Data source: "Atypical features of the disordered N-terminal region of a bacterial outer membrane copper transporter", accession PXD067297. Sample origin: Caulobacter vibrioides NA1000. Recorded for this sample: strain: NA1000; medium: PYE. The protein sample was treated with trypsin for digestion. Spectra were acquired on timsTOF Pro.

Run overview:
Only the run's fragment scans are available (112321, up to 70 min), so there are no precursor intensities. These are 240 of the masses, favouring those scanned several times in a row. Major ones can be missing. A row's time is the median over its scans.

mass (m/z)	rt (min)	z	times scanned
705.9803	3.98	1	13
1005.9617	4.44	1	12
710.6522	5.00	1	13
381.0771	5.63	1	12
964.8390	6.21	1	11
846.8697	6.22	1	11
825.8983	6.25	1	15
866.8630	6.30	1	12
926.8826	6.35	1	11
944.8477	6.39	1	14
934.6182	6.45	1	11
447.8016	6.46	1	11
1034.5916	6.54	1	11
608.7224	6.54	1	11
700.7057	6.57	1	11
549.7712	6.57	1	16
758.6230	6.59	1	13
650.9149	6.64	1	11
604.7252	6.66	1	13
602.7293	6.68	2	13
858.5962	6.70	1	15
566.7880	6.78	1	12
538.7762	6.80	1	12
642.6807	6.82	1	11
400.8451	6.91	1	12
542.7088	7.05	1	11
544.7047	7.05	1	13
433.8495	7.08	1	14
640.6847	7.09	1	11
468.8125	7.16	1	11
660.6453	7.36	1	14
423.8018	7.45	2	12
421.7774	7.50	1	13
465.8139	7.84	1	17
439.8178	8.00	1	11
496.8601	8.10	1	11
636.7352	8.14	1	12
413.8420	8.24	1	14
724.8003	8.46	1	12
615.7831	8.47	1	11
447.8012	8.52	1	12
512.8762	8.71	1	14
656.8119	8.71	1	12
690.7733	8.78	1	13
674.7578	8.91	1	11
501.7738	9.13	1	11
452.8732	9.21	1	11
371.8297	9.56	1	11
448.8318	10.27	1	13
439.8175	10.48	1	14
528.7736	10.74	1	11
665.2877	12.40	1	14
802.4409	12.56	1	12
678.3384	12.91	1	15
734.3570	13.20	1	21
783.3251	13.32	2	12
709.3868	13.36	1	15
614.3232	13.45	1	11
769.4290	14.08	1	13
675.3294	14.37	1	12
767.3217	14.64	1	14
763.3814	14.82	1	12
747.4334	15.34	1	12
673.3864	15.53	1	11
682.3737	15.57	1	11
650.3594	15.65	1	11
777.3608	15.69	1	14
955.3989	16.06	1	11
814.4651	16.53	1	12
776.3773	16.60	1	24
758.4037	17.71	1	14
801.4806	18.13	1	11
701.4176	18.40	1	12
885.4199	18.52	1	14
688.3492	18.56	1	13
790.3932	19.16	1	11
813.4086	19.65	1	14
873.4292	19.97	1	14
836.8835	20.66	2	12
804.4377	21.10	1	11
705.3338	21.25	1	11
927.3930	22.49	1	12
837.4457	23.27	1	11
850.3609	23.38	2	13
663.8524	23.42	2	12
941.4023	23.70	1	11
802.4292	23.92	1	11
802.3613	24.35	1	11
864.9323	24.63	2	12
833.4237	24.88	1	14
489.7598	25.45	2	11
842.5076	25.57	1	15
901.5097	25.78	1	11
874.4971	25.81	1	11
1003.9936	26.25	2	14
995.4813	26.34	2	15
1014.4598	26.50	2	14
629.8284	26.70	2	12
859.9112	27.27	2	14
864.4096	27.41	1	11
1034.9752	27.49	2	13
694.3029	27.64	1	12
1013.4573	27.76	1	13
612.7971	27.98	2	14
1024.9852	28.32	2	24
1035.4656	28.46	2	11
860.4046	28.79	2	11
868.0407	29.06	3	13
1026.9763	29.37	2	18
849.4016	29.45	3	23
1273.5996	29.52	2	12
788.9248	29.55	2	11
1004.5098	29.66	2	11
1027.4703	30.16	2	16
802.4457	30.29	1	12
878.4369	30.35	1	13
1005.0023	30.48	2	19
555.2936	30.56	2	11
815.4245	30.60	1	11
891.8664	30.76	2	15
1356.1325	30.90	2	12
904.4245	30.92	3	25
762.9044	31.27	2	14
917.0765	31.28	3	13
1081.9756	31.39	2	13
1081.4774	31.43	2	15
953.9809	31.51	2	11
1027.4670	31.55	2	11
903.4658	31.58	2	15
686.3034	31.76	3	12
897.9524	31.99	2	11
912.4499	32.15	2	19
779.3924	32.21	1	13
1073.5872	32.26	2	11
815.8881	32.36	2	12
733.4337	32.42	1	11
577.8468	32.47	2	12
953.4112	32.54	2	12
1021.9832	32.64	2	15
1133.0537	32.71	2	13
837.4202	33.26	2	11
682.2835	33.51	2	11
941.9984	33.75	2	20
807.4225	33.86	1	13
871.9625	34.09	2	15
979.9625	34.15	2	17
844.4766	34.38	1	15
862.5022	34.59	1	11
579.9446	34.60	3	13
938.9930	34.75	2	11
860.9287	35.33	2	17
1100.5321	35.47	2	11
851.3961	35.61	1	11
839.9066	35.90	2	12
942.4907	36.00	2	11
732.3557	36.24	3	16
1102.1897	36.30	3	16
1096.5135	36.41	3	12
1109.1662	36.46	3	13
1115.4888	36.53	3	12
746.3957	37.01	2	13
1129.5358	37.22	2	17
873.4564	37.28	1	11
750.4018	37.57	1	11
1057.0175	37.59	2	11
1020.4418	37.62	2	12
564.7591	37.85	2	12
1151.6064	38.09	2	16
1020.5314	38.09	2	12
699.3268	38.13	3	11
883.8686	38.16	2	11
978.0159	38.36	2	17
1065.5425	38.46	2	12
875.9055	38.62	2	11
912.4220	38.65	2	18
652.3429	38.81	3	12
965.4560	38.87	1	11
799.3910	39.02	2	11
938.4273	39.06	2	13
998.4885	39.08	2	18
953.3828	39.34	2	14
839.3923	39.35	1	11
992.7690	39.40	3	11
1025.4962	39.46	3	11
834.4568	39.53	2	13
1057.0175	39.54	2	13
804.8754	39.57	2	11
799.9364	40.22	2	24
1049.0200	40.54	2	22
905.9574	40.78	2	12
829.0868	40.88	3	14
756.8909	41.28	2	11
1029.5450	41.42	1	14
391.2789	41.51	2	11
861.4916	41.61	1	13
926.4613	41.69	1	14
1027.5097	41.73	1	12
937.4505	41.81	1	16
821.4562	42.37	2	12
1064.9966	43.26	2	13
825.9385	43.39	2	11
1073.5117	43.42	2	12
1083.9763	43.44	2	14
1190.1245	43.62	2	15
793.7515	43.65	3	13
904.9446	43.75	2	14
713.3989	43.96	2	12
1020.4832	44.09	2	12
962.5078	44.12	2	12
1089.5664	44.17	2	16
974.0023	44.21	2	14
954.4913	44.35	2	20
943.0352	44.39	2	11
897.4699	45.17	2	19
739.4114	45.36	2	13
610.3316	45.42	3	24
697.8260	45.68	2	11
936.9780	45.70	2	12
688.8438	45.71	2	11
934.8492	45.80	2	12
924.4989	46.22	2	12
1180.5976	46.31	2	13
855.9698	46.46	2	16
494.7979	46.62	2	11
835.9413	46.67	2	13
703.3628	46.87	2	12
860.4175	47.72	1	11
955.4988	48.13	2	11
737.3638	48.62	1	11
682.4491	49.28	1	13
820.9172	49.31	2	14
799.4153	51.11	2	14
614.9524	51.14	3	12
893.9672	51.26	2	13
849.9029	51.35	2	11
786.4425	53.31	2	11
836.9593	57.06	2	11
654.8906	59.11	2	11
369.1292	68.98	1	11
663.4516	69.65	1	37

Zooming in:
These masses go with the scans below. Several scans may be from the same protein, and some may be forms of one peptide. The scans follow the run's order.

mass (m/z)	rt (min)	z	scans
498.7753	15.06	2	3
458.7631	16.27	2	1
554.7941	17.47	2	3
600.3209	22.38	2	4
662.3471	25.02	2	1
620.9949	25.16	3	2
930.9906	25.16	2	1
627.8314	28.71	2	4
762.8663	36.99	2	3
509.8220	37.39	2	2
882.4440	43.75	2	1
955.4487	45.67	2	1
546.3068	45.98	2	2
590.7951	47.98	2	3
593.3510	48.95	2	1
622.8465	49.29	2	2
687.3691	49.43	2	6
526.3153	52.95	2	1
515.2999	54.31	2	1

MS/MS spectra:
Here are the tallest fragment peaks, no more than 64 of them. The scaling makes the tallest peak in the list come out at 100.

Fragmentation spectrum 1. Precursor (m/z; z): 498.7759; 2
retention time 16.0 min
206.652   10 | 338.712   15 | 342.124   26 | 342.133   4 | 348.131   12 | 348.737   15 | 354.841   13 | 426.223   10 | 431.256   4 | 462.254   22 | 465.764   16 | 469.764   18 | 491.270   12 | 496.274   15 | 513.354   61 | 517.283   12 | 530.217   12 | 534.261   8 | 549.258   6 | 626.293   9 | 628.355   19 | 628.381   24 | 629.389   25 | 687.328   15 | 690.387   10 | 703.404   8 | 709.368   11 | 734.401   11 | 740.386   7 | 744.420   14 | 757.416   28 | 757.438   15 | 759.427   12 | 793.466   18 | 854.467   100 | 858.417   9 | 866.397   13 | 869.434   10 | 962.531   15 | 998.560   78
Annotated peaks: y7 at 854.47, y4 at 513.35, y6 at 757.42, y5 at 628.38, y6-NH3 at 740.39
Best match: AAPEDIRPK
Confidence: 0.99

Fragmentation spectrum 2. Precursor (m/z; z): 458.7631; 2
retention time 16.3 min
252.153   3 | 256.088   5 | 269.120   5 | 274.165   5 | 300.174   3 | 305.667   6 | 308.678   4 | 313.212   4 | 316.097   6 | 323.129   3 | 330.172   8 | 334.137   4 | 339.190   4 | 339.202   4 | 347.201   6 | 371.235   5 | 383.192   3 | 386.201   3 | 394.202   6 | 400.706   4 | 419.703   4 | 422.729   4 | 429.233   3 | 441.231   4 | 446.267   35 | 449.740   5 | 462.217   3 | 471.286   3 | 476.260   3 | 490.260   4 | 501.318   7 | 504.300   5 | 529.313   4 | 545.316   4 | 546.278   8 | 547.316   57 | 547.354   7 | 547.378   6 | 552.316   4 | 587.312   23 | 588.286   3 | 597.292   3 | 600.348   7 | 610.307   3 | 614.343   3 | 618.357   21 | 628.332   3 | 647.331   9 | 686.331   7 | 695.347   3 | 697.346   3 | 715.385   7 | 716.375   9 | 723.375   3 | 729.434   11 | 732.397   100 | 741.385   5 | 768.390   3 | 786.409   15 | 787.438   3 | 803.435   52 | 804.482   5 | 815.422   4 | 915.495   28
Annotated peaks: y7 at 732.40, y5 at 547.32, y8 at 803.44, y4 at 446.27, y6 at 618.36, y8-NH3 at 786.41, y3-NH3 at 330.17, y6-H2O at 600.35, y7-NH3 at 715.39, y3 at 347.20, y5²⁺ at 274.17, y5-H2O at 529.31, b6-H2O at 552.32, internal-NATV at 386.20
Best match: IANATVATR
Confidence: 0.99

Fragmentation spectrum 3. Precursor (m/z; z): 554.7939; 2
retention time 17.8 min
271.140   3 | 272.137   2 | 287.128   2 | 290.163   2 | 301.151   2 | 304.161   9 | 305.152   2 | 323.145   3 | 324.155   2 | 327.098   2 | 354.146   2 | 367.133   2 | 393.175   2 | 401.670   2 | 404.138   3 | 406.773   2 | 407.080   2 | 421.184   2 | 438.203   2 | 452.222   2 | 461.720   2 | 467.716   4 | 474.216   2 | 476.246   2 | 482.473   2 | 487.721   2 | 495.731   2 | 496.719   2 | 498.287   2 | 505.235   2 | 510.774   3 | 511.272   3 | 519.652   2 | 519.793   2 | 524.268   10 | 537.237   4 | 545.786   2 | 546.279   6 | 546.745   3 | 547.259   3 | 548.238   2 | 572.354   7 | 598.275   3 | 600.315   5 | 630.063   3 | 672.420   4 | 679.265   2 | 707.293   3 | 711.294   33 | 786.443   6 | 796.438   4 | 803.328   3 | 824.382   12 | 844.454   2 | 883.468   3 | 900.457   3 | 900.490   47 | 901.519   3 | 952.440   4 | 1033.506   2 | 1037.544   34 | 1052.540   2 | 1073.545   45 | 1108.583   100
Annotated peaks: precursor at 1108.58, y9 at 900.49, y10 at 1037.54, y5 at 572.35, precursor-NH3²⁺ at 546.28, y7 at 786.44, b6 at 537.24, y9-NH3 at 883.47, b4 at 323.15, precursor-H2O²⁺ at 545.79, internal-HGGD at 367.13, y2-NH3 at 272.14
Best match: AHGGDVVLANR
Confidence: 0.90

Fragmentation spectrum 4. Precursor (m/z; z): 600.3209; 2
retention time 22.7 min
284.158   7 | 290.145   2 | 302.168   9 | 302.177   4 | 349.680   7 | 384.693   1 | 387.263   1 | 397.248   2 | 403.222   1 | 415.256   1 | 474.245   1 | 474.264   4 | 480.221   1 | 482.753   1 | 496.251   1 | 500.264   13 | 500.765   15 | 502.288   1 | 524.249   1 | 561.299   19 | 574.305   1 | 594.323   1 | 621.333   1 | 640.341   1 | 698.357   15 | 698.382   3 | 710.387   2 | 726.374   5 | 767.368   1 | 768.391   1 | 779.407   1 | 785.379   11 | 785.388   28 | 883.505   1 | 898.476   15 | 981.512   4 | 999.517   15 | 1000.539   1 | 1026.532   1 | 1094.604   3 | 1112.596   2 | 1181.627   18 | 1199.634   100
Annotated peaks: precursor at 1199.63, y7 at 785.39, y5 at 561.30, y6 at 698.36, y8 at 898.48, y9 at 999.52, y9²⁺ isotope at 500.77, y9²⁺ at 500.26, b3 at 302.17, b3-H2O at 284.16, y6²⁺ at 349.68, b7 at 726.37, y9-H2O at 981.51, y4 at 474.26, a7 at 698.38, y10-H2O at 1094.60, b4-H2O at 397.25, y2 at 290.15, y10 at 1112.60, b5 at 502.29, y7-NH3²⁺ at 384.69, b6-H2O at 621.33, b4 at 415.26, b8-H2O at 779.41, y7-H2O at 767.37
Best match: SLTLSHSAIDR
Confidence: 0.99

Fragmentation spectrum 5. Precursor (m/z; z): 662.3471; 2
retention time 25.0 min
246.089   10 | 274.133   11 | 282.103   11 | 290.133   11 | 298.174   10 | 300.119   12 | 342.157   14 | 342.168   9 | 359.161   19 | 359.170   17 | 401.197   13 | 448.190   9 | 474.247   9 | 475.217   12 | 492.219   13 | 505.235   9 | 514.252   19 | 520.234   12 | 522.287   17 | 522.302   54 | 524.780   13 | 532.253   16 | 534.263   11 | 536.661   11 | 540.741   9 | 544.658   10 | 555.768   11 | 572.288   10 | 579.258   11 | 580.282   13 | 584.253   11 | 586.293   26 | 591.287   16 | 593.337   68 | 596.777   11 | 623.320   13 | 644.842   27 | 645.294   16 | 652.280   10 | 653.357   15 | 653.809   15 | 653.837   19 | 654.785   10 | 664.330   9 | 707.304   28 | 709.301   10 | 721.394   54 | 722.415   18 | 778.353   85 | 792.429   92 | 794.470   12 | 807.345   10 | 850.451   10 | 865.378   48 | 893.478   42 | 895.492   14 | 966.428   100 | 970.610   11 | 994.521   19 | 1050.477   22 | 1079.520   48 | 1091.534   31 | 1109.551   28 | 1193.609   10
Annotated peaks: y7 at 792.43, y5 at 593.34, y4 at 522.30, y6 at 721.39, y8 at 893.48, y10-H2O at 1091.53, y10 at 1109.55, b5-H2O at 514.25, precursor-NH3²⁺ at 653.84, y9 at 994.52, b5 at 532.25
Best match: LTDTTAQAAYLR
Confidence: 0.99
Apparently also in the isolation window: NMLTSAQMASDR/2 at m/z 662.80, with b2 at 246.09, b3 at 359.17, y6 at 707.30, y8 at 865.38, y9 at 966.43

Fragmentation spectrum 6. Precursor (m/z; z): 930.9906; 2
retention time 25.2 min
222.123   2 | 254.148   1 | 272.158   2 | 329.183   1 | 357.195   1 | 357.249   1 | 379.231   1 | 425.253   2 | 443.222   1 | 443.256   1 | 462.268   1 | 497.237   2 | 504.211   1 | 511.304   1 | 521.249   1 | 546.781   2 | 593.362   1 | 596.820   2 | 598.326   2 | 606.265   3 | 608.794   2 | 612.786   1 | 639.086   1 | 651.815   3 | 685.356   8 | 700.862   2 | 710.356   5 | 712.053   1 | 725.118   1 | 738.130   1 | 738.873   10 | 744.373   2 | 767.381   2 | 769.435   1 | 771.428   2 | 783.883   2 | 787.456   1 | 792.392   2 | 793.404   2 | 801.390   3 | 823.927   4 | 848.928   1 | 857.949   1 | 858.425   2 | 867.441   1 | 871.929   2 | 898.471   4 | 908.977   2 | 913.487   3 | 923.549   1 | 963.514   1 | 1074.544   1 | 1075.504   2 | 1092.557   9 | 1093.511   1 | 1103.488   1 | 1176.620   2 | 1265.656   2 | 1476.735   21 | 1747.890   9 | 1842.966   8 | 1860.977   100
Annotated peaks: precursor at 1860.98, y14 at 1476.74, y14²⁺ at 738.87, y10 at 1092.56, y17 at 1747.89, y6 at 685.36, y13²⁺ at 710.36, y8 at 898.47, y16²⁺ at 823.93, b16²⁺ at 801.39, b14²⁺ at 700.86, b15²⁺ at 744.37, y5 at 598.33, b12 at 1176.62, b16-H2O²⁺ at 792.39, y10²⁺ at 546.78, b3 at 272.16, internal-TGIG at 329.18, b17²⁺ at 857.95, b3-H2O at 254.15, b8 at 769.44, y10-H2O at 1074.54, b17-H2O²⁺ at 848.93, b10 at 963.51, y4-H2O at 443.26
Best match: LTGIGPMVGHNVSHSNIK
Confidence: 0.99

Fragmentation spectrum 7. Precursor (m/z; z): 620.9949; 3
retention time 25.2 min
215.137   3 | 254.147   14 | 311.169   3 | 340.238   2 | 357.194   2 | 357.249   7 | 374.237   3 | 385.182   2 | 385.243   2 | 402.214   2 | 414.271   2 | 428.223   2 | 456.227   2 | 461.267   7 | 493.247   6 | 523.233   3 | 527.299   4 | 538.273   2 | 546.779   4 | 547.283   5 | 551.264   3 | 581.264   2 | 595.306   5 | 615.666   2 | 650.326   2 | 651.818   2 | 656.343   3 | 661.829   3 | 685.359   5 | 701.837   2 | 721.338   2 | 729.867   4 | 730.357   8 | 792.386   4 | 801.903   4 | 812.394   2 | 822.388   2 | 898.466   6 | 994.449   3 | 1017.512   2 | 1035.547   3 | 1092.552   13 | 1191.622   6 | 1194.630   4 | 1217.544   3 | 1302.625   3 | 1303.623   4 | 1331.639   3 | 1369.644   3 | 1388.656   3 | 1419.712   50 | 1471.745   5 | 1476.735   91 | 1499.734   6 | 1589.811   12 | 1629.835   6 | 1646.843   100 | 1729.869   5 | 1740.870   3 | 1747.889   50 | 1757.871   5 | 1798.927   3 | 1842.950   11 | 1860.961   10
Same neutral mass as scan 6, at another charge and at about the same time. Shared peaks include that scan's y6, y8, y10, y10²⁺, y14 and y17.
Annotated peaks: y16 at 1646.84, y14 at 1476.74, y13 at 1419.71, y17 at 1747.89, b3-H2O at 254.15, y10 at 1092.55, y15 at 1589.81, precursor at 1860.96, y14-NH3²⁺ at 730.36, a4 at 357.25, y4 at 461.27, y11 at 1191.62, y16-NH3 at 1629.84, y8 at 898.47, y6 at 685.36, y10²⁺ isotope at 547.28, y17-H2O at 1729.87, y14-H2O²⁺ at 729.87, y10²⁺ at 546.78, b16-H2O²⁺ at 792.39, y3 at 374.24, b2 at 215.14, y9 at 1035.55, y12²⁺ at 661.83, y10-NH3²⁺ at 538.27, y9-H2O at 1017.51, y13-NH3²⁺ at 701.84, b4 at 385.24
Best match: LTGIGPMVGHNVSHSNIK
Confidence: 0.99

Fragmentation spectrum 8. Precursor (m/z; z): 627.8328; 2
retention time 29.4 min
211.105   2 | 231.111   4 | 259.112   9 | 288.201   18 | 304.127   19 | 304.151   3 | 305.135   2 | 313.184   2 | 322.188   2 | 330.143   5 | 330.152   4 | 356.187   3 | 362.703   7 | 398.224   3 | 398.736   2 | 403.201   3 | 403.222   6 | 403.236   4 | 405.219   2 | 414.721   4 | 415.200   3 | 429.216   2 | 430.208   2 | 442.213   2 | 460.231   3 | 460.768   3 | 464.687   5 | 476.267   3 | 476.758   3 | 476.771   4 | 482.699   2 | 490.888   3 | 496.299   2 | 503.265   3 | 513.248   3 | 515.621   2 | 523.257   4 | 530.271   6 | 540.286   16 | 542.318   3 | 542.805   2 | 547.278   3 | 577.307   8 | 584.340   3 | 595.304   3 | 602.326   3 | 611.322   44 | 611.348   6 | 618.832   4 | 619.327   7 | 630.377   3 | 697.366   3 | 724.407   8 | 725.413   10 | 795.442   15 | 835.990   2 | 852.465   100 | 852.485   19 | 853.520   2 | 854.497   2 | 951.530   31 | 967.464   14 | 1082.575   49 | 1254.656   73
Annotated peaks: y8 at 852.47, precursor at 1254.66, y10 at 1082.58, y5 at 611.32, y9 at 951.53, b3 at 304.13, y2 at 288.20, y4 at 540.29, y7 at 795.44, b10 at 967.46, y11²⁺ at 577.31, y6 at 724.41, y6²⁺ at 362.70, y3 at 403.22, precursor-H2O²⁺ at 618.83, y4-NH3 at 523.26, b6-H2O at 513.25, y7²⁺ at 398.22, b4 at 403.20, y9²⁺ at 476.27, b8-H2O at 697.37, internal-IAH at 322.19, b5-H2O at 442.21, internal-GAIA at 313.18
Best match: TAMVGAIAHDLR
Confidence: 0.99

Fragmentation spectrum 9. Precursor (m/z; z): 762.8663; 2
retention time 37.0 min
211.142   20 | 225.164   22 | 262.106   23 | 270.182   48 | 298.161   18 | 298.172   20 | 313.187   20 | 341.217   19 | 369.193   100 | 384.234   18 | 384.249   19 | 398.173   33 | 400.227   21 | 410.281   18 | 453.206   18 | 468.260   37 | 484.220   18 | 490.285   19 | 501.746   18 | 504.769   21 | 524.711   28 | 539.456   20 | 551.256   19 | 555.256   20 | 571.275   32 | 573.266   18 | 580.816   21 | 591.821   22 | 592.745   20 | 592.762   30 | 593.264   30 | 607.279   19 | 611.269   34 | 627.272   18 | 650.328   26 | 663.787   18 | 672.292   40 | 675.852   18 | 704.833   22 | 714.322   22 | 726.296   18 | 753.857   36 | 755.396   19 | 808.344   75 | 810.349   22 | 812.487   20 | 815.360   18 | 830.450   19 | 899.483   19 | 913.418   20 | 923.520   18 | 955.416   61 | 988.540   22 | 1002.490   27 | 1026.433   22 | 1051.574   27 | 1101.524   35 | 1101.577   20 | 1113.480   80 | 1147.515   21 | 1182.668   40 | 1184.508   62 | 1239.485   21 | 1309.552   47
Annotated peaks: y9 at 1113.48, y6 at 808.34, y10 at 1184.51, y7 at 955.42, b3 at 270.18, y12-NH3 at 1309.55, precursor-H2O²⁺ at 753.86, y10²⁺ at 592.76, y10²⁺ isotope at 593.26, y13-NH3²⁺ at 704.83, y8 at 1026.43, internal-VAAA at 313.19, b4 at 341.22, y12²⁺ at 663.79
Best match: VVAAASAFNMMQER
Confidence: 0.99

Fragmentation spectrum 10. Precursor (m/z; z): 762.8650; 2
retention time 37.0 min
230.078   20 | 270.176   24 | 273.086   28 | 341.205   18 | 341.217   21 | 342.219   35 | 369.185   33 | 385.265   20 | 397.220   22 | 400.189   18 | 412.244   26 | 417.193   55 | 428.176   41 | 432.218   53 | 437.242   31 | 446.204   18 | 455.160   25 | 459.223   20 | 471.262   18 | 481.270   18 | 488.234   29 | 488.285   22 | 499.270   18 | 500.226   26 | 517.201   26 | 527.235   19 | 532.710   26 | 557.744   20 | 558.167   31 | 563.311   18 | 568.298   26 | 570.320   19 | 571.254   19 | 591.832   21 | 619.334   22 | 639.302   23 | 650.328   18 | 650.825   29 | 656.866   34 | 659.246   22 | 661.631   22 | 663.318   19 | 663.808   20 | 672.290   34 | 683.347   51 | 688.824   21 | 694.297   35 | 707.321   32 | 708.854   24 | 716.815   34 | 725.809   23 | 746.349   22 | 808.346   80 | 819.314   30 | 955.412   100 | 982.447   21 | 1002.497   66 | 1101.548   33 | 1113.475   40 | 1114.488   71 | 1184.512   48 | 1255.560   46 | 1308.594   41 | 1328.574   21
The same precursor as scan 9 and at about the same time. The peaks in common include scan 9's b4, y6, y7, y9 and y10.
Annotated peaks: y7 at 955.41, y6 at 808.35, y3 at 432.22, y10 at 1184.51, y11 at 1255.56, y12-H2O at 1308.59, y9 at 1113.48, y5 at 694.30, b4 at 341.22, y12²⁺ at 663.81, b7 at 570.32, b6-H2O at 481.27
Best match: VVAAASAFNMMQER
Confidence: 0.99

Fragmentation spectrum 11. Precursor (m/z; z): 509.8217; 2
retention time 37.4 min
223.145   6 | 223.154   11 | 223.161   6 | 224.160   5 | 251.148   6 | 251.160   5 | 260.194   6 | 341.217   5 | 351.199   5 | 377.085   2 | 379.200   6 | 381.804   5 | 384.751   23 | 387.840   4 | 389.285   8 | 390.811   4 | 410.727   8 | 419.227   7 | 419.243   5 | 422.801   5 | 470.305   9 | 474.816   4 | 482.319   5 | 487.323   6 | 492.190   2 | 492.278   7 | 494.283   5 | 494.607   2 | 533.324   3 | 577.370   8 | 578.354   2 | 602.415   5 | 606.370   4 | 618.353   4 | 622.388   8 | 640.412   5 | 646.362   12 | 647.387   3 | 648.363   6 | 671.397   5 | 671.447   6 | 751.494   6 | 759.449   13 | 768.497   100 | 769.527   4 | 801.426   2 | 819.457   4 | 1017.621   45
Annotated peaks: y7 at 768.50, y7²⁺ at 384.75, b7 at 759.45, b6 at 646.36, a2 at 223.15, y4-NH3 at 470.31, internal-PALNLL at 622.39, b2 at 251.15, y6 at 671.45, y4 at 487.32, y2 at 260.19, internal-LNL at 341.22, b4 at 419.24
Best match: HLPALNLLK
Confidence: 0.99

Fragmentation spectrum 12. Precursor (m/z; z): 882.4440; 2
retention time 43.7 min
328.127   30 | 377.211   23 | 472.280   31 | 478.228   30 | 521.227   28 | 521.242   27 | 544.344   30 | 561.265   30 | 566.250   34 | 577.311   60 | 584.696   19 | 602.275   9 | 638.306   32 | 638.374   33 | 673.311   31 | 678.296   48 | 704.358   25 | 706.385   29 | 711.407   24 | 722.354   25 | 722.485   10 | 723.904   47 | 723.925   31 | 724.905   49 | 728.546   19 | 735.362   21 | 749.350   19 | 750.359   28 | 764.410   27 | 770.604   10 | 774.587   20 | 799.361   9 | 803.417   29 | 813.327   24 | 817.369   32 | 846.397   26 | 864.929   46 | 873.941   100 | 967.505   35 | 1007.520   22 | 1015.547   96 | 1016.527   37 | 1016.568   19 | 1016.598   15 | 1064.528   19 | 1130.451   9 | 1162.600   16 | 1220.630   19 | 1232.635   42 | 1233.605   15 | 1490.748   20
Annotated peaks: precursor-NH3²⁺ at 873.94, y9 at 1015.55, b8 at 846.40, y6 at 704.36, b7 at 749.35, y10 at 1162.60, b6 at 602.28
Best match: VEQTSGFPTLDVSLDR
Confidence: 0.90

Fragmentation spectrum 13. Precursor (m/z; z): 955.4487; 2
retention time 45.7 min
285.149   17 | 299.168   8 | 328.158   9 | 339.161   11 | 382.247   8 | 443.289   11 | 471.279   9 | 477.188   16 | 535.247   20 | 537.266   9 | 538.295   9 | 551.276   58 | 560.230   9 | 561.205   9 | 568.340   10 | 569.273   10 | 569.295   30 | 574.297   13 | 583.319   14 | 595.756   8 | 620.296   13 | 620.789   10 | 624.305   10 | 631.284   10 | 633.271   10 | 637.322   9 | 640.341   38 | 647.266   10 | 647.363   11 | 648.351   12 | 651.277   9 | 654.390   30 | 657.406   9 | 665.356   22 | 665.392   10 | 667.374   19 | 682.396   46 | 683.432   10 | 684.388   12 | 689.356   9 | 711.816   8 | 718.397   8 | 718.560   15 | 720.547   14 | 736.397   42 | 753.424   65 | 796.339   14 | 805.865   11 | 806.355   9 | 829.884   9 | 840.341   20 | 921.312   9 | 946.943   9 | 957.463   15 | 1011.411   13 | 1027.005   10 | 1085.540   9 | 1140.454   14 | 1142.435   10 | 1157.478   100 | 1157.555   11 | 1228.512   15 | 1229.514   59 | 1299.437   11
Annotated peaks: y10 at 1157.48, b8 at 753.42, b7 at 682.40, b8-NH3 at 736.40, a7 at 654.39, b6 at 569.30, b7-NH3 at 665.36, y7 at 840.34, y4 at 477.19, y11 at 1228.51, y10-NH3 at 1140.45, y5-H2O at 560.23, y5-NH3 at 561.21, precursor-NH3²⁺ at 946.94
Best match: GINVNAIAPGYFDTNNTE
Confidence: 0.90

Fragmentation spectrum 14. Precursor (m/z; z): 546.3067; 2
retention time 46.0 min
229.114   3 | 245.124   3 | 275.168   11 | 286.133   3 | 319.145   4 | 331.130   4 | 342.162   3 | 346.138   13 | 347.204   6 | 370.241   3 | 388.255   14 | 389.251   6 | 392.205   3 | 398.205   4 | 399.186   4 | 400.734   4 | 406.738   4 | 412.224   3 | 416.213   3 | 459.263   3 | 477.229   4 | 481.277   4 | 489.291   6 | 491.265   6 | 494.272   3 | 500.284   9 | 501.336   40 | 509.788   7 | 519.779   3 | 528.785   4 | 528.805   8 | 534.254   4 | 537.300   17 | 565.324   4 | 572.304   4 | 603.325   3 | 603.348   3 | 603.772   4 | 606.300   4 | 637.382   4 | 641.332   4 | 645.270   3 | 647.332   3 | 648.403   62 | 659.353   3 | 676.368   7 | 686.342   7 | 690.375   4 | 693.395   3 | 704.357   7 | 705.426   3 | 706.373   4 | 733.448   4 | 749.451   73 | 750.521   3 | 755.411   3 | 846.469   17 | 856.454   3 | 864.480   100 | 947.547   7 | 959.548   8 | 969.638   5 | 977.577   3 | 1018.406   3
Annotated peaks: y8 at 864.48, y7 at 749.45, y6 at 648.40, y5 at 501.34, y8-H2O at 846.47, precursor-H2O²⁺ at 537.30, y4 at 388.26, y3 at 275.17, y9-H2O at 959.55, a7 at 676.37, b7 at 704.36, b7-H2O at 686.34, y9²⁺ at 489.29, internal-LDTF at 477.23, y4-H2O at 370.24, y9 at 977.58, b9-H2O at 856.45
Best match: GGLDTFLLGAK
Confidence: 0.99

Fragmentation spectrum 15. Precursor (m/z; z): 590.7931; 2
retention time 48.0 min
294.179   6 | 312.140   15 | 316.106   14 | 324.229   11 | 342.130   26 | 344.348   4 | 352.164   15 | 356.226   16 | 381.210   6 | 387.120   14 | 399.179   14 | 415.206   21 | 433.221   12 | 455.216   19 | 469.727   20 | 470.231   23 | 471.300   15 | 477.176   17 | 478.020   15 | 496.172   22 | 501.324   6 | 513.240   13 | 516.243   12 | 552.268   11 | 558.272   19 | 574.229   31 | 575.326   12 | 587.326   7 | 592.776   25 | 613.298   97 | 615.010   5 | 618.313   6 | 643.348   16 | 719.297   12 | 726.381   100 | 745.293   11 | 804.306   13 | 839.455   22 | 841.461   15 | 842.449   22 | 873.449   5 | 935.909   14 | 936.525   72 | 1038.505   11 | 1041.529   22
Annotated peaks: y6 at 726.38, y5 at 613.30, y8 at 936.53, b3 at 342.13, y7 at 839.46, b4 at 455.22, internal-PLIFGD at 643.35, internal-PLIF at 471.30, internal-PLI at 324.23, y2 at 294.18
Best match: DEPLIFGDFK
Confidence: 0.99

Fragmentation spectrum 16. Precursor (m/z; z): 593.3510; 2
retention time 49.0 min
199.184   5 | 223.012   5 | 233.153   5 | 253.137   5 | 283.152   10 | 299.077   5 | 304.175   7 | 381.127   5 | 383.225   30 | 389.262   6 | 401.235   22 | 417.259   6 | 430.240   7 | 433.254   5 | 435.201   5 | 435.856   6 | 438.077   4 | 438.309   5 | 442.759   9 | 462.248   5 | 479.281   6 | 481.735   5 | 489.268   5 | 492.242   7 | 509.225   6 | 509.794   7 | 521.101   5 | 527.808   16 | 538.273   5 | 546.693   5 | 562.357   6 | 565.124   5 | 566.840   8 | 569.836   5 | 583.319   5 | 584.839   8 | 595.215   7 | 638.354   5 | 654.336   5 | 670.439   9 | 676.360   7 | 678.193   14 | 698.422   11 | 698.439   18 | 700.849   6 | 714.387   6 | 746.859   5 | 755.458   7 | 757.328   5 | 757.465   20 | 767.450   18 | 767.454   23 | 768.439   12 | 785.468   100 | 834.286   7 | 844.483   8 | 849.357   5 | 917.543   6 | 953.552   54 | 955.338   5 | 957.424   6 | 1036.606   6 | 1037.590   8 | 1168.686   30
Annotated peaks: b7 at 785.47, b9 at 953.55, y4-H2O at 383.23, b7-H2O at 767.45, y4 at 401.24, b6 at 698.44, b10²⁺ at 527.81, b7-NH3 at 768.44, a6 at 670.44, b10-NH3 at 1037.59, precursor-NH3²⁺ at 584.84, b2 at 304.18, b3 at 417.26, b10-H2O at 1036.61, a3 at 389.26, y2 at 233.15, b8-NH3²⁺ at 433.25
Best match: RFLPALSPATL
Confidence: 0.99

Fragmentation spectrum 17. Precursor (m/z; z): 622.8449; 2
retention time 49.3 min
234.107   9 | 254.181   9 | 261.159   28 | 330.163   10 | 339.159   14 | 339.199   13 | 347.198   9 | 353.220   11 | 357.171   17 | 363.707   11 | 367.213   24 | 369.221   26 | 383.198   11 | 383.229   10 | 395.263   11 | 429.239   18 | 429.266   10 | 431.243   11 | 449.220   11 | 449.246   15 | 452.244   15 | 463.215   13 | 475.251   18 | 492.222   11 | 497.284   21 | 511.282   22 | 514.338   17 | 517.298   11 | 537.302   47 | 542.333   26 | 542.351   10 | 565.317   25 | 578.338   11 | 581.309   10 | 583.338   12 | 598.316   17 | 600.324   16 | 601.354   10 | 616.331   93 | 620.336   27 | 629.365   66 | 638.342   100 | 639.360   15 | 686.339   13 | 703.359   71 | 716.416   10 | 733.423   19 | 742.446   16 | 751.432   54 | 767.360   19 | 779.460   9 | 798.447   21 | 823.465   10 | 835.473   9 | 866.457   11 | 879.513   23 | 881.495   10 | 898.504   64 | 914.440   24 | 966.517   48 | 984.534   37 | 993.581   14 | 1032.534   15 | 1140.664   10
Annotated peaks: y6 at 616.33, y7 at 703.36, b6 at 629.37, b9 at 898.50, y10-H2O at 966.52, internal-PALSPA at 537.30, y10 at 984.53, b2 at 261.16, b5 at 542.33, y8-H2O at 798.45, y6-H2O at 598.32, a5 at 514.34, b10-H2O at 993.58, y7-NH3 at 686.34, internal-LPAL at 395.26, y3-NH3 at 330.16, internal-PATL at 383.23, y2 at 234.11, y3 at 347.20
Best match: FLPALSPATLQS
Confidence: 0.70

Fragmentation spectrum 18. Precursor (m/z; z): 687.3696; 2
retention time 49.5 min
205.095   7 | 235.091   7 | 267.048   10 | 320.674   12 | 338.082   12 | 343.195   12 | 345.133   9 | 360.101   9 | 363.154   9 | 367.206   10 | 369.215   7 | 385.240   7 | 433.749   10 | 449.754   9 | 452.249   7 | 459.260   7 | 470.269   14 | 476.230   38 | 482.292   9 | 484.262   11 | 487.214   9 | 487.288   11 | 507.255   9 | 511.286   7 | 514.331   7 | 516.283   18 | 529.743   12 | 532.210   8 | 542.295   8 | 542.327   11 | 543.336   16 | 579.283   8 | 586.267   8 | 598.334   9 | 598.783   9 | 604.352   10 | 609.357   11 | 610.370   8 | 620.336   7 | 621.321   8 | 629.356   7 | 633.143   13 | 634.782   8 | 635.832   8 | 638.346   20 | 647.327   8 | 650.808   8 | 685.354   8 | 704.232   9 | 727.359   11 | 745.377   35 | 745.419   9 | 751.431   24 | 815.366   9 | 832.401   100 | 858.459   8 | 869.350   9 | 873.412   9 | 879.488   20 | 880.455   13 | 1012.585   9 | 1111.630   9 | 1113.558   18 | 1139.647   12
Annotated peaks: y8 at 832.40, y4 at 476.23, y7 at 745.38, y11 at 1113.56, internal-TLQ at 343.20, b11 at 1139.65, b5 at 542.33, y7-H2O at 727.36, y8-NH3 at 815.37, y3 at 363.15, b6 at 629.36, y2 at 235.09, internal-PALS at 369.22, internal-PATLQ at 511.29
Best match: FLPALSPATLQSE
Confidence: 0.99

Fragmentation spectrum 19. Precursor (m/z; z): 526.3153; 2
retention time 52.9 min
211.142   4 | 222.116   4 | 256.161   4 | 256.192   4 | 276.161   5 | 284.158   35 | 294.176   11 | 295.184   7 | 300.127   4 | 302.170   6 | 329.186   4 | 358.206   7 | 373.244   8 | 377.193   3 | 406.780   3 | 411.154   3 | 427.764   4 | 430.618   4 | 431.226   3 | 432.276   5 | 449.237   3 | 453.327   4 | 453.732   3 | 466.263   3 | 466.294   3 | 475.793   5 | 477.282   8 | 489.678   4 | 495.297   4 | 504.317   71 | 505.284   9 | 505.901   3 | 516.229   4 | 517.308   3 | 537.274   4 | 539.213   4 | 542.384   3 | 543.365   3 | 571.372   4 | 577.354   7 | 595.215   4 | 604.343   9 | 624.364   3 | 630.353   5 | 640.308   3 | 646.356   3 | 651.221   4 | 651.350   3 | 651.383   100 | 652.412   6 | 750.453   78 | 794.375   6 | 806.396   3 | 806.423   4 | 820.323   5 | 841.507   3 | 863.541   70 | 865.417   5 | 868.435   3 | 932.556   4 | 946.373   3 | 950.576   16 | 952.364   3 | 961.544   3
Annotated peaks: y5 at 651.38, y6 at 750.45, y4 at 504.32, y7 at 863.54, b3-H2O at 284.16, y8 at 950.58, y2 at 294.18, b3 at 302.17, y7²⁺ at 432.28, y8²⁺ at 475.79, y8-H2O at 932.56, internal-PI at 211.14, precursor-H2O²⁺ at 517.31
Best match: TSLVFPIFK
Confidence: 0.99

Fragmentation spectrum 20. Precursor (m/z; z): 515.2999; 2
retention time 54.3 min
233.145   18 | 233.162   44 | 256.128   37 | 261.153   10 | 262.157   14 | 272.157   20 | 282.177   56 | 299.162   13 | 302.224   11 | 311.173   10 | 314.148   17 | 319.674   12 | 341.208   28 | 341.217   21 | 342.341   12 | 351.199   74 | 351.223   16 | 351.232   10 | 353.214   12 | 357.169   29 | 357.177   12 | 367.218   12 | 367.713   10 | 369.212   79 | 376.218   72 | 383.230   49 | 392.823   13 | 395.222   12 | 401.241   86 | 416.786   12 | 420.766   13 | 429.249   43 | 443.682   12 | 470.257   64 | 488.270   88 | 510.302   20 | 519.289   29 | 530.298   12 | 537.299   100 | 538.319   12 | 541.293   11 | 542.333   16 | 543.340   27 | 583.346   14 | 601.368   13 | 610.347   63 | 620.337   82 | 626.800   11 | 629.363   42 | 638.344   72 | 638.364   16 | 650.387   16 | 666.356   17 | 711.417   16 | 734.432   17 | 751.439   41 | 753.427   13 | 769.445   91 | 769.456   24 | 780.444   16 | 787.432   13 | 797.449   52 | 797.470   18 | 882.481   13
Compared with scan 16, this peptide measures about 156.10 Da lighter. Shared peaks include scan 16's y4. Moved by the same mass: that scan's b6 to 542.33 (b5 here), b7 to 629.36 (b6 here), b9 to 797.45 (b8 here).
Annotated peaks: internal-PALSPA at 537.30, y8 at 769.45, y5 at 488.27, y4 at 401.24, internal-PALS at 369.21, y5-H2O at 470.26, b8 at 797.45, y4-H2O at 383.23, a2 at 233.16, b4 at 429.25, b6 at 629.36, y8-H2O at 751.44, internal-SPA at 256.13, a8 at 769.46, b5 at 542.33, y6-H2O at 583.35, a6 at 601.37, internal-SPAT at 357.18
Best match: FLPALSPATL
Confidence: 0.99

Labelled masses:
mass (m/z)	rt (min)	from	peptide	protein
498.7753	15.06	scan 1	AAPEDIRPK	histidine kinase (A0A0H3C621)
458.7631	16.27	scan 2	IANATVATR	AcrB-family cation/multidrug efflux pump (A0A0H3CBK5)
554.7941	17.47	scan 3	AHGGDVVLANR	histidine kinase (A0A0H3C621)
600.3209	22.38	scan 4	SLTLSHSAIDR	dapB
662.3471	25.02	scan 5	LTDTTAQAAYLR	AcrB-family cation/multidrug efflux pump (A0A0H3CBK5)
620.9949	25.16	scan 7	LTGIGPMVGHNVSHSNIK	rpmB
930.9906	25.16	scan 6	LTGIGPMVGHNVSHSNIK	rpmB
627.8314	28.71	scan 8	TAMVGAIAHDLR	histidine kinase (A0A0H3C621)
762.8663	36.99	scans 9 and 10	VVAAASAFNMMQER	histidine kinase (A0A0H3C621)
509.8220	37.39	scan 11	HLPALNLLK	mraY
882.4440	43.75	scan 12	VEQTSGFPTLDVSLDR	AcrB-family cation/multidrug efflux pump (A0A0H3CBK5)
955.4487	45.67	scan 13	GINVNAIAPGYFDTNNTE	2-dehydro-3-deoxy-D-gluconate 5-dehydrogenase (A0A0H3C8A2)
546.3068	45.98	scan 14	GGLDTFLLGAK	rpmB
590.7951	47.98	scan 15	DEPLIFGDFK	histidine kinase (A0A0H3C621)
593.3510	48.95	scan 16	RFLPALSPATL	rpmB
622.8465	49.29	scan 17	FLPALSPATLQS (uncertain)	rpmB, if the peptide is right
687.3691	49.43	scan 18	FLPALSPATLQSE	rpmB
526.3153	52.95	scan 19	TSLVFPIFK	mraY
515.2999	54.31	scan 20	FLPALSPATL	rpmB

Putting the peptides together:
- Scans 1, 3, 8, 9, 10 and 15: 5 peptides of histidine kinase (CCNA_01239, A0A0H3C621). These scans cover residues 162-171, 252-265, 274-285, 297-305 and 452-462 of its 475 residues.
- Scans 2, 5 and 12: 3 peptides of AcrB-family cation/multidrug efflux pump (CCNA_02809, A0A0H3CBK5). These scans cover residues 177-188, 274-282 and 742-757 of its 1080 residues.
- Scans 6, 7, 14, 16, 18 and 20: 5 peptides of Large ribosomal subunit protein bL28 (rpmB, B8H0R5). These scans cover residues 7-24, 28-41 and 63-73 of its 99 residues. Scan 17 may belong here too.
- Scans 11 and 19: 2 peptides of Phospho-N-acetylmuramoyl-pentapeptide-transferase (mraY, B8H097). These scans cover residues 15-23 and 168-176 of its 370 residues.